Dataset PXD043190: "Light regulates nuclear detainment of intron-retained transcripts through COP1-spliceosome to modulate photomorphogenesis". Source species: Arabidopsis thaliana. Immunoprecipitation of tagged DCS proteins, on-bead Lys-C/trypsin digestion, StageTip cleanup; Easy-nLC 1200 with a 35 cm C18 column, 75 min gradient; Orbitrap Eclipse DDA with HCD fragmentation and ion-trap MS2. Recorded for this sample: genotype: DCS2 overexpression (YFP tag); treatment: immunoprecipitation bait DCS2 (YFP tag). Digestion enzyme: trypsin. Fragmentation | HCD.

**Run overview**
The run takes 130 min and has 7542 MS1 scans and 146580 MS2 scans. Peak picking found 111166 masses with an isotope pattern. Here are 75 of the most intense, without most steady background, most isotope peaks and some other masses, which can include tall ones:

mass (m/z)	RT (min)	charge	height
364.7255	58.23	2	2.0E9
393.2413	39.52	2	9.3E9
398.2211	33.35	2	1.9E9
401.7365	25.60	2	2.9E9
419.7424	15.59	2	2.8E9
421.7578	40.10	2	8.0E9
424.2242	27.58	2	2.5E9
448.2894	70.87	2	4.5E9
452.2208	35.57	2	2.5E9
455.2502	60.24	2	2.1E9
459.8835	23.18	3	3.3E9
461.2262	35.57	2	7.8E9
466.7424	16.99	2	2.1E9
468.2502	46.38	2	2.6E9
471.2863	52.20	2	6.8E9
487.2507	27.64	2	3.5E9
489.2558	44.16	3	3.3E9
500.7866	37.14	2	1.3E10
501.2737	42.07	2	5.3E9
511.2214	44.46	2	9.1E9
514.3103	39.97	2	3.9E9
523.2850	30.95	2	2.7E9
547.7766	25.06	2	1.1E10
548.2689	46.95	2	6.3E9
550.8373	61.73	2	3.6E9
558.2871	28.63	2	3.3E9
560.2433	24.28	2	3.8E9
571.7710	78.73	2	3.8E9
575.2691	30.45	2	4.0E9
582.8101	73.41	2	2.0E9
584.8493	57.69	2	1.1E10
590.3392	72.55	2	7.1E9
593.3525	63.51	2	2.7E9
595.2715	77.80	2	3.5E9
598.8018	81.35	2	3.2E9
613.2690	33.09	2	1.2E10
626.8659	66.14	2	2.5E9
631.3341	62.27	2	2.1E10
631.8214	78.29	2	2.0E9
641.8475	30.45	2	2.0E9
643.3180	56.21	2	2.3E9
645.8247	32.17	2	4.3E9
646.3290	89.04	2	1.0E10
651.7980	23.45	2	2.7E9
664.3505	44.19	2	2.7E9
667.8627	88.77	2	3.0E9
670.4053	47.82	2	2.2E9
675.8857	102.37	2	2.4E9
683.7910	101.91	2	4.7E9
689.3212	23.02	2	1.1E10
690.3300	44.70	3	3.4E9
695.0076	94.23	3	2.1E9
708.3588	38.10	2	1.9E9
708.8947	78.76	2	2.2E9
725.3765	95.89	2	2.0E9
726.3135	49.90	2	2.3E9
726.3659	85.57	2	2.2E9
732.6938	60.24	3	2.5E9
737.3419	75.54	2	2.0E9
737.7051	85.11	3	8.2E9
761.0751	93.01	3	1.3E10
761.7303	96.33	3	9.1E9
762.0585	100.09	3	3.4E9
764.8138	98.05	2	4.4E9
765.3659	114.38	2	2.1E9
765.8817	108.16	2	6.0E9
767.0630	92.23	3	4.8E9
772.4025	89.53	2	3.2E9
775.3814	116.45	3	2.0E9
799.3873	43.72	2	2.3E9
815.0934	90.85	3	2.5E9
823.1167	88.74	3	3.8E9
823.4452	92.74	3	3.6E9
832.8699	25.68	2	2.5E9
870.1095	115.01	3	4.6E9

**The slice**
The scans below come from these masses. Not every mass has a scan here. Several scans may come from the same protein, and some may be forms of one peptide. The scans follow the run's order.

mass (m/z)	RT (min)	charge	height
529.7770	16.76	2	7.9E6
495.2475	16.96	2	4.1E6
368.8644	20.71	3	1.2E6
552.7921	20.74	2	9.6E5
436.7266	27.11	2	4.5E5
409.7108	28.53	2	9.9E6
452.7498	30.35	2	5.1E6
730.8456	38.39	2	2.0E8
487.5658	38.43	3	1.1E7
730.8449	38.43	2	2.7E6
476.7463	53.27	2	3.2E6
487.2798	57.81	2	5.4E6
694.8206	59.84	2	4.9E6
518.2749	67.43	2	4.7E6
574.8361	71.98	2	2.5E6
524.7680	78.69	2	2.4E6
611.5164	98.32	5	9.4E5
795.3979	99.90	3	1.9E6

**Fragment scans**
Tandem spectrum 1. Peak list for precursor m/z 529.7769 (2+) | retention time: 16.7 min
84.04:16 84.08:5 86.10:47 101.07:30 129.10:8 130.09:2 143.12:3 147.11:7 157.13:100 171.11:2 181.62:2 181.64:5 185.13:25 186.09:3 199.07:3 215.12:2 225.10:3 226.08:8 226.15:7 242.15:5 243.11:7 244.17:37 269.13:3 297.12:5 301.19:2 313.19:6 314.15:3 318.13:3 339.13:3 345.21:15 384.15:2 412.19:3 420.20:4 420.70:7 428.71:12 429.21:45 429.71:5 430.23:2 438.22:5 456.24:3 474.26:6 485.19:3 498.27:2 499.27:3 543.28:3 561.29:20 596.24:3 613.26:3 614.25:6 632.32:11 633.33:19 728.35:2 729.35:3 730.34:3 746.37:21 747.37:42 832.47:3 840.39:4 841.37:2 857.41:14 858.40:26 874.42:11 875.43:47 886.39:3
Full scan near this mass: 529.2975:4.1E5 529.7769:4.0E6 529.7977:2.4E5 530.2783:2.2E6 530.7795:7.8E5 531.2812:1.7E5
Sequence: AIQNASETPK
Posterior probability: 99%
From: Protein PLASTID TRANSCRIPTIONALLY ACTIVE 16, chloroplastic (PTAC16, Q9STF2)
Fragment ions: 157.13: a2, 86.10: L/I immonium, 244.17: y2, 101.07: Q immonium, 185.13: b2, 746.37: y7, 561.29: y5, 84.04: E-H2O immonium, 345.21: y3, 428.71: y8-H2O 2+, 632.32: y6, 874.42: y8, 129.10: y1-H2O, 243.11: internal QN, 226.15: y2-H2O, 147.11: y1, 313.19: b3, 474.26: y4, 84.08: K-NH3 immonium, 242.15: internal IQ, 314.15: internal QNA, 456.24: y4-H2O, 318.13: internal SET, 186.09: internal NA, 543.28: y5-H2O, 728.35: y7-H2O, 130.09: y1-NH3, 498.27: b5, 215.12: internal QN-CO

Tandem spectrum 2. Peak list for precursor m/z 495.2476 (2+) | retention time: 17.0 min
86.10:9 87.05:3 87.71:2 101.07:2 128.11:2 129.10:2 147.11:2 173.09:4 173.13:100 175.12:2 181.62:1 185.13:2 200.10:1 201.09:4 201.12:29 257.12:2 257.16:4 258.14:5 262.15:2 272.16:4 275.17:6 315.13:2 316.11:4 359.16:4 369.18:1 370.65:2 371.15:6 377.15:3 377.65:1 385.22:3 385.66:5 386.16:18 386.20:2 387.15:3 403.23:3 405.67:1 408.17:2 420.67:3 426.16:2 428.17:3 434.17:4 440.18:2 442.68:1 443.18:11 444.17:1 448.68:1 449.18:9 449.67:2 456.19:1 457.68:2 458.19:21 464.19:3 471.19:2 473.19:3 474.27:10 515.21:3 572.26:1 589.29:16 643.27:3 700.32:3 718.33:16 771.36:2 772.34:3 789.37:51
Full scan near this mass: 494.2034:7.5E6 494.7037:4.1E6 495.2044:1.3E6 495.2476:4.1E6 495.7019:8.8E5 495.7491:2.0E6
Sequence: SLAEDAQQK
Posterior probability: 99%
From: Protein PLASTID TRANSCRIPTIONALLY ACTIVE 16, chloroplastic (PTAC16, Q9STF2)
Fragment ions: 173.13: a2, 789.37: y7, 201.12: b2, 589.29: y5, 718.33: y6, 474.27: y4, 86.10: L/I immonium, 275.17: y2, 258.14: y2-NH3, 272.16: b3, 201.09: internal AE, 316.11: internal AED, 173.09: internal AE-CO, 257.16: y2-H2O, 772.34: y7-NH3, 385.22: y3-H2O, 387.15: internal AEDA, 403.23: y3, 700.32: y6-H2O, 315.13: internal DAQ, 386.20: y3-NH3, 129.10: y1-H2O, 147.11: y1, 771.36: y7-H2O, 257.12: internal QQ, 101.07: Q immonium, 185.13: internal LA, 200.10: internal AQ, 444.17: internal EDAQ

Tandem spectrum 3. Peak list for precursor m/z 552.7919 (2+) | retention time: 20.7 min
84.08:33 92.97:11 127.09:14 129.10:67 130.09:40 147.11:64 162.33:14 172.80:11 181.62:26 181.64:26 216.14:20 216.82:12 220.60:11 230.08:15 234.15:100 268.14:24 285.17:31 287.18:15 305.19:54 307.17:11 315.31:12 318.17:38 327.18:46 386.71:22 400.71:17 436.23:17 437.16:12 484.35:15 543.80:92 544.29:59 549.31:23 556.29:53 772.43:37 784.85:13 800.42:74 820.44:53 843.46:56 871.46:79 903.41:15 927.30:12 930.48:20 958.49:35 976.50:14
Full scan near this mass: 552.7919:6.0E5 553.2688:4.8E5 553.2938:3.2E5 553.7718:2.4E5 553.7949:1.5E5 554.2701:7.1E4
Sequence: QRPSSPFASK
Posterior probability: 99%
From: Protein PLASTID TRANSCRIPTIONALLY ACTIVE 16, chloroplastic (PTAC16, Q9STF2)
Fragment ions: 234.15: y2, 543.80: prec-H2O 2+, 871.46: b8, 800.42: b7, 129.10: y1-H2O, 147.11: y1, 544.29: prec-NH3 2+, 843.46: a8, 305.19: y3, 556.29: b5, 820.44: y8, 327.18: b6 2+, 130.09: y1-NH3, 318.17: b6-H2O 2+, 958.49: b9, 84.08: K-NH3 immonium, 285.17: b2, 268.14: b2-NH3, 549.31: y5, 216.14: y2-H2O, 436.23: b8 2+, 400.71: b7 2+, 287.18: y3-H2O

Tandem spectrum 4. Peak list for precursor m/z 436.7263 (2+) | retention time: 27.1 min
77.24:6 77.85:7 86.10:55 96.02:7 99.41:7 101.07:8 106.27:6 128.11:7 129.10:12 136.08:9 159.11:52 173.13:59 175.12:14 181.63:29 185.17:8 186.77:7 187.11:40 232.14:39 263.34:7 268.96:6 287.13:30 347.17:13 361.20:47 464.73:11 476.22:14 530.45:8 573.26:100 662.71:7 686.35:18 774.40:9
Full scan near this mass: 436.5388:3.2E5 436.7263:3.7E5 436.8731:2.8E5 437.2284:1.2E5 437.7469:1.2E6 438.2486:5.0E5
Sequence: SVIPEDGR
Posterior probability: 99%
From: Protein PLASTID TRANSCRIPTIONALLY ACTIVE 16, chloroplastic (PTAC16, Q9STF2)
Fragment ions: 573.26: y5, 86.10: L/I immonium, 159.11: a2, 187.11: b2, 232.14: y2, 287.13: y5 2+, 686.35: y6, 476.22: y4, 175.12: y1, 347.17: y3

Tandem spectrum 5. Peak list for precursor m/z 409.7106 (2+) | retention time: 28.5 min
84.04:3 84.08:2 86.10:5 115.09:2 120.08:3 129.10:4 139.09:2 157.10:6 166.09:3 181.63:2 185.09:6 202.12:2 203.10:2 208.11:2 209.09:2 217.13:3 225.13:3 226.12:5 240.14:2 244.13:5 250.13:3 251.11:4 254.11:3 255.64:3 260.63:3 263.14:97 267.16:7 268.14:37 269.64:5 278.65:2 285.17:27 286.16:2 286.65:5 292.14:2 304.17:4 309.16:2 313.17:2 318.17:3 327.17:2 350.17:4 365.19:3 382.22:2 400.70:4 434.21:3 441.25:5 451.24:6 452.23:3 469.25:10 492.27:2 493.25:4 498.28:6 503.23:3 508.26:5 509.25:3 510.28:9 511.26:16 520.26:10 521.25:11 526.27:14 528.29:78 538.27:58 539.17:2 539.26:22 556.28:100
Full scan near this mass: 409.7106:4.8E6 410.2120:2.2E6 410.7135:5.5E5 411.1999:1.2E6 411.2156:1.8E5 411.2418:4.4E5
Compared with scan 3, this peptide measures about 286.16 Da lighter. Shared peaks include scan 3's b2, b5 and b6 2+.
Sequence: QRPSSPF
Posterior probability: 95%
From: Protein PLASTID TRANSCRIPTIONALLY ACTIVE 16, chloroplastic (PTAC16, Q9STF2)
Fragment ions: 556.28: b5, 263.14: y2, 528.29: a5, 538.27: b5-H2O, 268.14: b2-NH3, 285.17: b2, 539.26: b5-NH3, 469.25: b4, 267.16: b2-H2O, 451.24: b4-H2O, 185.09: internal PS, 157.10: internal PS-CO, 269.64: b5-H2O 2+, 441.25: a4, 350.17: y3, 400.70: prec-H2O 2+, 166.09: y1, 84.04: Q-NH3 immonium, 120.08: F immonium, 365.19: b3-NH3, 452.23: b4-NH3, 318.17: b6-H2O 2+, 327.17: b6 2+, 278.65: b5 2+, 382.22: b3

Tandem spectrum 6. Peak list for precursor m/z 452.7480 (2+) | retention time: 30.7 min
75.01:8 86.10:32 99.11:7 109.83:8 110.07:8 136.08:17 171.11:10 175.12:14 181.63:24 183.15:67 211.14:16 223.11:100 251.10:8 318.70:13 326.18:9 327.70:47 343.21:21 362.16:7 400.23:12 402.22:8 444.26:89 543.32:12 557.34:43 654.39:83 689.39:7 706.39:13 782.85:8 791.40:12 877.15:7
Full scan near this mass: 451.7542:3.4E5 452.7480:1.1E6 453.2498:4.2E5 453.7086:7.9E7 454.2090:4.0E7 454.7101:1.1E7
Sequence: SYPITPAR
Posterior probability: 98%
From: Alpha/beta hydrolase domain-containing protein WAV2 (WAV2, Q8RXP6)
Fragment ions: 223.11: a2, 444.26: y4, 654.39: y6, 183.15: internal PI-CO, 327.70: y6 2+, 557.34: y5, 86.10: L/I immonium, 343.21: y3, 136.08: Y immonium, 211.14: internal PI, 175.12: y1, 318.70: y6-H2O 2+, 400.23: y7-H2O 2+, 326.18: y3-NH3, 251.10: b2

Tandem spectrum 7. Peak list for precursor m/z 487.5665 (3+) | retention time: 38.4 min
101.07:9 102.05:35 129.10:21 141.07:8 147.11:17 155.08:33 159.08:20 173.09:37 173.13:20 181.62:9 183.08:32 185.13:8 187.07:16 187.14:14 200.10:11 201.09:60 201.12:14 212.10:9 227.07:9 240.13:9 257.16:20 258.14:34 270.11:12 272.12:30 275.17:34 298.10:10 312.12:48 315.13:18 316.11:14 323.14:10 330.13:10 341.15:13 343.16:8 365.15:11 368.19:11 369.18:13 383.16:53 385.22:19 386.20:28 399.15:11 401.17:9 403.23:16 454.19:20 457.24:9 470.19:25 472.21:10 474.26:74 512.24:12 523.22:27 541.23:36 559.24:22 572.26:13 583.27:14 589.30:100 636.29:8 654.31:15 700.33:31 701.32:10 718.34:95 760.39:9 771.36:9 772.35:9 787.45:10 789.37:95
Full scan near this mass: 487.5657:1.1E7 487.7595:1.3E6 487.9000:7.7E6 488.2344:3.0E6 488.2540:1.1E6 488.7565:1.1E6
Relative to scan 2, this peptide measures about 471.20 Da heavier. The peaks in common include scan 2's y1, y2, y3, y4, y5, y6 and y7.
Sequence: EAEAASLAEDAQQK
Posterior probability: 99%
From: Protein PLASTID TRANSCRIPTIONALLY ACTIVE 16, chloroplastic (PTAC16, Q9STF2)
Fragment ions: 589.30: y5, 789.37: y7, 718.34: y6, 474.26: y4, 201.09: b2, 383.16: b4-H2O, 312.12: b3-H2O, 173.09: a2, 541.23: b6-H2O, 102.05: a1, 258.14: y2-NH3, 275.17: y2, 183.08: b2-H2O, 700.33: y6-H2O, 272.12: internal AEA, 386.20: y3-NH3, 559.24: b6, 129.10: y1-H2O, 159.08: internal AS, 173.13: internal SL-CO, 257.16: y2-H2O, 454.19: b5-H2O, 385.22: y3-H2O, 315.13: internal DAQ, 147.11: y1, 403.23: y3, 187.07: internal DA, 654.31: b7-H2O, 316.11: internal AED, 201.12: internal SL, 572.26: y5-NH3, 200.10: internal AQ, 330.13: b3, 298.10: internal AED-H2O, 472.21: b5, 457.24: y4-NH3, 771.36: y7-H2O, 401.17: b4, 101.07: Q immonium, 772.35: y7-NH3, 343.16: internal AEAA, 141.07: internal AS-H2O, 185.13: internal LA

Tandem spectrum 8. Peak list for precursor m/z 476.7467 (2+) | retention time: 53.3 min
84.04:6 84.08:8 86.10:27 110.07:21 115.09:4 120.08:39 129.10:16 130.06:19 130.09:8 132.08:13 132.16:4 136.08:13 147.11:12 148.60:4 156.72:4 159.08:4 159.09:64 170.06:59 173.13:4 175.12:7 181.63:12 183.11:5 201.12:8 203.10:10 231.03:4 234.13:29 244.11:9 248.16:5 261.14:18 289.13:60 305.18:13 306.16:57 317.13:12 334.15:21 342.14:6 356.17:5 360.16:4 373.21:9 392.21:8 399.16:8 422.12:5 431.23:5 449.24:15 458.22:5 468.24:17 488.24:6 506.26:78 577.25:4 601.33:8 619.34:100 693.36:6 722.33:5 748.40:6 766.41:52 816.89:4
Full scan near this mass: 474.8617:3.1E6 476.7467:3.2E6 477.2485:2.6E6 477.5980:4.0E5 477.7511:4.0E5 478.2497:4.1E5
Sequence: WFIGGSGTK
Posterior probability: 99%
From: Alpha/beta hydrolase domain-containing protein WAV2 (WAV2, Q8RXP6)
Fragment ions: 619.34: y7, 506.26: y6, 159.09: W immonium, 306.16: a2, 766.41: y8, 120.08: F immonium, 86.10: L/I immonium, 334.15: b2, 468.24: prec-NH3 2+, 129.10: y1-H2O, 449.24: y5, 305.18: y3, 147.11: y1, 130.09: y1-NH3, 84.08: K-NH3 immonium, 601.33: y7-H2O, 392.21: y4, 488.24: y6-H2O, 748.40: y8-H2O, 248.16: y2, 431.23: y5-H2O, 159.08: internal GT

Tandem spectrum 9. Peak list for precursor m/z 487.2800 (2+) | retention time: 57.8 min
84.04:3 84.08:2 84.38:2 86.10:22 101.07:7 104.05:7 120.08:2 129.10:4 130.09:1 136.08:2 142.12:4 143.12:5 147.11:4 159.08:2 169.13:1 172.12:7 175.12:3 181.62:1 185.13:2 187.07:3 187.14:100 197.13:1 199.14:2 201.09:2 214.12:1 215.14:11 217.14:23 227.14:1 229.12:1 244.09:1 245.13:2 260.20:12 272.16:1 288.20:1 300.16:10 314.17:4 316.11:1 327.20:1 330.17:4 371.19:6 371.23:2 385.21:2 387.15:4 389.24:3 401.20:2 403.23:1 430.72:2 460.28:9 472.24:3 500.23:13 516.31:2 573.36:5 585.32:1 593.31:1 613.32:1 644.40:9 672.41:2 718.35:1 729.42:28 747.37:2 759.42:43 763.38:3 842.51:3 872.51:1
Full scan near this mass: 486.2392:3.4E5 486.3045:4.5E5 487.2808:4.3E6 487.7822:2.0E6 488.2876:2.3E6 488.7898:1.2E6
Sequence: TIDAIAEIK
Posterior probability: 99%
From: Alpha/beta hydrolase domain-containing protein WAV2 (WAV2, Q8RXP6)
Fragment ions: 187.14: a2, 759.42: y7, 86.10: L/I immonium, 260.20: y2, 215.14: b2, 300.16: internal IDA, 460.28: y4, 644.40: y6, 371.19: internal DAIA, 573.36: y5, 314.17: internal IAE, 147.11: y1, 330.17: b3, 129.10: y1-H2O, 389.24: y3, 84.04: E-H2O immonium, 187.07: internal DA, 201.09: internal AE, 185.13: internal AI, 371.23: y3-H2O, 385.21: internal AIAE, 84.08: K-NH3 immonium, 401.20: b4, 159.08: internal DA-CO, 197.13: b2-H2O, 229.12: internal ID, 130.09: y1-NH3, 872.51: y8, 585.32: b6

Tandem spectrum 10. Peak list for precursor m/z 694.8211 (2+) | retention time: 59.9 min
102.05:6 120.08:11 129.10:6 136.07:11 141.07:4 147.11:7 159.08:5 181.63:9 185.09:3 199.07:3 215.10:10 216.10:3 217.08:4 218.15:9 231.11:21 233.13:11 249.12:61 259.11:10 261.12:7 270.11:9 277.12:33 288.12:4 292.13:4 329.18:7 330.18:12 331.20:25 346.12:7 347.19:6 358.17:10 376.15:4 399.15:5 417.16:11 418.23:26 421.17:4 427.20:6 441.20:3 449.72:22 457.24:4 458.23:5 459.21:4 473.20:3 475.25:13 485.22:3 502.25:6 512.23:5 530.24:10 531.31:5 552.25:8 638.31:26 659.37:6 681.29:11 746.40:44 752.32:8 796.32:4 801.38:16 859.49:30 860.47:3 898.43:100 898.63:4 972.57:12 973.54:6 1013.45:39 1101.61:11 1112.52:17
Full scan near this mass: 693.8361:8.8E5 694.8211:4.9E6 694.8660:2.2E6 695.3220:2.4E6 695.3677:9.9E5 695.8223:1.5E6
Sequence: EFVDPYYQEAK
Posterior probability: 99%
From: hypothetical protein (AT9943_LOCUS17204, A0A7G2F590)
Fragment ions: 898.43: y7, 249.12: a2, 1013.45: y8, 277.12: b2, 638.31: y5, 449.72: y7 2+, 1112.52: y9, 801.38: y6, 475.25: y4, 681.29: internal PYYQE, 136.07: Y immonium, 120.08: F immonium, 233.13: internal PY-CO, 358.17: b3-H2O, 215.10: internal VD, 259.11: b2-H2O, 218.15: y2, 552.25: internal PYYQ, 752.32: internal PYYQEA, 261.12: internal PY, 147.11: y1, 329.18: y3-H2O, 129.10: y1-H2O, 347.19: y3, 102.05: a1, 458.23: y4-NH3, 457.24: y4-H2O, 292.13: internal YQ, 421.17: internal YQE, 376.15: internal DPY, 441.20: y7-NH3 2+, 473.20: b4-H2O

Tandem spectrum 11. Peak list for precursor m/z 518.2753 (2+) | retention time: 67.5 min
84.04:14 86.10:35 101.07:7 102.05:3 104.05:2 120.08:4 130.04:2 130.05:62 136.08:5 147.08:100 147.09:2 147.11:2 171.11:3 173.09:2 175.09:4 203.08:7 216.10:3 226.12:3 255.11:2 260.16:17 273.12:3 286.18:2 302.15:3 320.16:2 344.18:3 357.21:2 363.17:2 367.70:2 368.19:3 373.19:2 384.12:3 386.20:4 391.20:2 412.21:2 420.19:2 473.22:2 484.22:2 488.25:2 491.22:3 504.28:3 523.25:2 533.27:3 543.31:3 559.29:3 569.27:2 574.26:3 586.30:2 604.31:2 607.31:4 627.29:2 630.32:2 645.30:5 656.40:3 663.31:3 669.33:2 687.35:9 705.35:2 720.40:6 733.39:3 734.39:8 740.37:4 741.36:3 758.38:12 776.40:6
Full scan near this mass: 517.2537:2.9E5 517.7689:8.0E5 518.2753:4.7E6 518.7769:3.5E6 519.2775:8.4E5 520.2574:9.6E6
Sequence: LGSQFATAIQ
Posterior probability: 99%
From: Protein PLASTID TRANSCRIPTIONALLY ACTIVE 16, chloroplastic (PTAC16, Q9STF2)
Fragment ions: 147.08: y1, 130.05: y1-NH3, 86.10: L/I immonium, 260.16: y2, 84.04: Q-NH3 immonium, 758.38: b8-H2O, 687.35: b7-H2O, 101.07: Q immonium, 776.40: b8, 120.08: F immonium, 386.20: b4, 216.10: internal SQ, 302.15: internal FAT-H2O, 273.12: internal GSQ, 368.19: b4-H2O, 171.11: b2, 533.27: b5, 586.30: b6-H2O, 357.21: internal ATAI, 604.31: b6, 705.35: b7, 286.18: internal TAI, 255.11: internal GSQ-H2O, 391.20: internal FATA, 420.19: internal GSQF, 320.16: internal FAT, 363.17: internal SQF, 173.09: internal AT

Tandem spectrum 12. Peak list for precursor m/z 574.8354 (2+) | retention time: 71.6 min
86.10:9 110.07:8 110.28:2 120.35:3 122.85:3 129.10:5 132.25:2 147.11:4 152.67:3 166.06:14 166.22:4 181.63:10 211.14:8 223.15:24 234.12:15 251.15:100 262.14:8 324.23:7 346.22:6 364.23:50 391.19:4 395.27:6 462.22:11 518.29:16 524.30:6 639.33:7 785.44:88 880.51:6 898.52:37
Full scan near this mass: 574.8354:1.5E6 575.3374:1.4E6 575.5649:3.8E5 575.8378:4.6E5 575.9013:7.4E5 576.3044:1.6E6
Sequence: LHLPLLAEDK
Posterior probability: 99%
From: Ribosomal protein L7Ae/L30e/S12e/Gadd45 family protein (At4g12600, F4JRD3)
Fragment ions: 251.15: b2, 785.44: y7, 364.23: b3, 898.52: y8, 223.15: a2, 518.29: y9 2+, 462.22: y4, 86.10: L/I immonium, 211.14: internal LP, 262.14: y2, 110.07: H immonium, 324.23: internal LPL, 639.33: internal PLLAED, 880.51: y8-H2O, 395.27: internal PLLA, 346.22: b3-H2O, 129.10: y1-H2O, 391.19: y3, 147.11: y1

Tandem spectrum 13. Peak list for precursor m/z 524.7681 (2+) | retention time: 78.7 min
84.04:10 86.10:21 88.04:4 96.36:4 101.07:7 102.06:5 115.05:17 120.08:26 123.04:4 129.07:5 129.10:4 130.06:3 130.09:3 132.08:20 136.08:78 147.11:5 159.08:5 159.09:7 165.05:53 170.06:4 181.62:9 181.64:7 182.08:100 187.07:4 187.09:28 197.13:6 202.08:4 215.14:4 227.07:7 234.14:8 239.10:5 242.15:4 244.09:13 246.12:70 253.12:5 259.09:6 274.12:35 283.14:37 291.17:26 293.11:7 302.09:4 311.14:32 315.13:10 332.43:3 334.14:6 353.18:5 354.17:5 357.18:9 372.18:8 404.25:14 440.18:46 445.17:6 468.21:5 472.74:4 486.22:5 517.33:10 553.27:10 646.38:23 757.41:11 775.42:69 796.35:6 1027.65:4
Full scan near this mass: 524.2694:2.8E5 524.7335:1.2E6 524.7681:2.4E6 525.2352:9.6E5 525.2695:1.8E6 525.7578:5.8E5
Sequence: SWEELLGSK
Posterior probability: 99%
From: Phospholipase A1-IIdelta (At2g42690, Q9SJI7)
Fragment ions: 246.12: a2, 775.42: y7, 274.12: b2, 291.17: y3, 646.38: y6, 86.10: L/I immonium, 404.25: y4, 757.41: y7-H2O, 84.04: E-H2O immonium, 517.33: y5, 234.14: y2, 372.18: internal EEL, 159.09: W immonium, 445.17: internal WEE, 354.17: internal EEL-H2O, 102.06: E immonium, 147.11: y1, 129.10: y1-H2O, 472.74: y8-NH3 2+, 130.09: y1-NH3

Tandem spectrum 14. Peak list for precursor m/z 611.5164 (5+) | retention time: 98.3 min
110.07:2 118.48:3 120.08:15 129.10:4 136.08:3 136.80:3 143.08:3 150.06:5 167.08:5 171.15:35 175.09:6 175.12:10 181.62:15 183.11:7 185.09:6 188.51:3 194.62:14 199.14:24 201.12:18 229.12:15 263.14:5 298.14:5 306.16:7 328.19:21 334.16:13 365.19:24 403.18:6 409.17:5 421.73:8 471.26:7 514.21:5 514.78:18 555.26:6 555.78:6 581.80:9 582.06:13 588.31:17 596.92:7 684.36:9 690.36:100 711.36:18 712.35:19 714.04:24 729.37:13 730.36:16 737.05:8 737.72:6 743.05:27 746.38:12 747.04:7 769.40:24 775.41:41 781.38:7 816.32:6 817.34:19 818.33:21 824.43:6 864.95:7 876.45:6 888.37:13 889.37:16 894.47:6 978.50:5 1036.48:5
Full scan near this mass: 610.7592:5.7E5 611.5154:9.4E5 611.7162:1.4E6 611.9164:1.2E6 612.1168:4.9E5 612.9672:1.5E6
Sequence: VVEVSTDPSAPSRPVDELFSVIPEDGRR
Posterior probability: 99%
From: Protein PLASTID TRANSCRIPTIONALLY ACTIVE 16, chloroplastic (PTAC16, Q9STF2)
Fragment ions: 690.36: y18 3+, 775.41: y21 3+, 171.15: a2, 743.05: y20 3+, 714.04: y19 3+, 365.19: y6 2+, 199.14: b2, 328.19: b3, 712.35: b7-H2O, 201.12: internal VE-CO, 711.36: y6-H2O, 514.78: y9 2+, 588.31: y10 2+, 730.36: b7, 229.12: internal VE, 120.08: F immonium, 194.62: y3 2+, 729.37: y6, 175.12: y1, 421.73: y7 2+, 471.26: y8 2+, 864.95: y15 2+, 403.18: internal VSTD, 876.45: y24 3+, 185.09: internal PS, 824.43: y7-H2O, 167.08: internal PS-H2O

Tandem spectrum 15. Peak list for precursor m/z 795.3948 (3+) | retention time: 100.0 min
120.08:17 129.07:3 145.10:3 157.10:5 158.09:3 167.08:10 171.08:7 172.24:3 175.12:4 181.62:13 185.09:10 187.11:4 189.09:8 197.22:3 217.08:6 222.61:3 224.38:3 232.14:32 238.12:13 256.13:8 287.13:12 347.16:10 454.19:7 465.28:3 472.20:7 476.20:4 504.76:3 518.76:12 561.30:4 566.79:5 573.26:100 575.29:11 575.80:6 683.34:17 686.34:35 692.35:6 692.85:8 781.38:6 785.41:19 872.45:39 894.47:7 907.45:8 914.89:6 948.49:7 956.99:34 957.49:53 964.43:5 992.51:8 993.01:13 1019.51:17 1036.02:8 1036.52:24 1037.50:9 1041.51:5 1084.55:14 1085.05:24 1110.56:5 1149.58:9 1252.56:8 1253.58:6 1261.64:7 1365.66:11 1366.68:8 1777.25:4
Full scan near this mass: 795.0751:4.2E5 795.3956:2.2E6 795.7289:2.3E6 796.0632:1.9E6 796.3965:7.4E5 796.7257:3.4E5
Compared with scan 4, this peptide measures about 1511.72 Da heavier. Shared peaks include scan 4's y1, y2, y3, y5, y5 2+ and y6.
Sequence: TDPSAPSRPVDELFSVIPEDGR
Posterior probability: 99%
From: Protein PLASTID TRANSCRIPTIONALLY ACTIVE 16, chloroplastic (PTAC16, Q9STF2)
Fragment ions: 573.26: y5, 957.49: y17 2+ isotope, 872.45: y8, 686.34: y6, 956.99: y17 2+, 232.14: y2, 1085.05: y20 2+ isotope, 785.41: y7, 1019.51: y9, 683.34: b13 2+, 120.08: F immonium, 1084.55: y20 2+, 238.12: internal PSA-H2O, 993.01: y18 2+ isotope, 287.13: y5 2+, 1365.66: b13, 167.08: internal PS-H2O, 185.09: internal PS, 347.16: y3, 992.51: y18 2+, 189.09: a2, 256.13: internal PSA, 1036.02: y19 2+, 472.20: b5, 454.19: b5-H2O, 1261.64: y11, 217.08: b2, 157.10: internal PS-CO, 175.12: y1, 187.11: internal SV, 504.76: b10 2+, 158.09: y1-NH3

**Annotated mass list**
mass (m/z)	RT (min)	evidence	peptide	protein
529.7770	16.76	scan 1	AIQNASETPK	PTAC16
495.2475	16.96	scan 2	SLAEDAQQK	PTAC16
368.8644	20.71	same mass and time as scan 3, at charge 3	QRPSSPFASK	PTAC16
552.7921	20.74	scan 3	QRPSSPFASK	PTAC16
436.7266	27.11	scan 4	SVIPEDGR	PTAC16
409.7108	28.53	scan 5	QRPSSPF	PTAC16
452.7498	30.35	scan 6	SYPITPAR	WAV2
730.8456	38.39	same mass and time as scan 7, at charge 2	EAEAASLAEDAQQK	PTAC16
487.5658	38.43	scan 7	EAEAASLAEDAQQK	PTAC16
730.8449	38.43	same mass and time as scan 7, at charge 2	EAEAASLAEDAQQK	PTAC16
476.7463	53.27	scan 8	WFIGGSGTK	WAV2
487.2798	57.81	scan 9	TIDAIAEIK	WAV2
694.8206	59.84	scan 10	EFVDPYYQEAK	hypothetical protein (A0A7G2F590)
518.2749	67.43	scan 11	LGSQFATAIQ	PTAC16
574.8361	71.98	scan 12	LHLPLLAEDK	Ribosomal protein L7Ae/L30e/S12e/Gadd45 family protein (F4JRD3)
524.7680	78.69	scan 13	SWEELLGSK	At2g42690
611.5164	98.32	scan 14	VVEVSTDPSAPSRPVDELFSVIPEDGRR	PTAC16
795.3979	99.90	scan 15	TDPSAPSRPVDELFSVIPEDGR	PTAC16

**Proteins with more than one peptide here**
- Scans 1, 2, 3, 4, 5, 7, 11, 14 and 15: 9 peptides of Protein PLASTID TRANSCRIPTIONALLY ACTIVE 16, chloroplastic (PTAC16, Q9STF2). These scans cover residues 319-346, 390-403, 430-446 and 470-479 of its 510 residues.
- Scans 6, 8 and 9: 3 peptides of Alpha/beta hydrolase domain-containing protein WAV2 (WAV2, Q8RXP6). These scans cover residues 42-49, 201-209 and 224-232 of its 308 residues.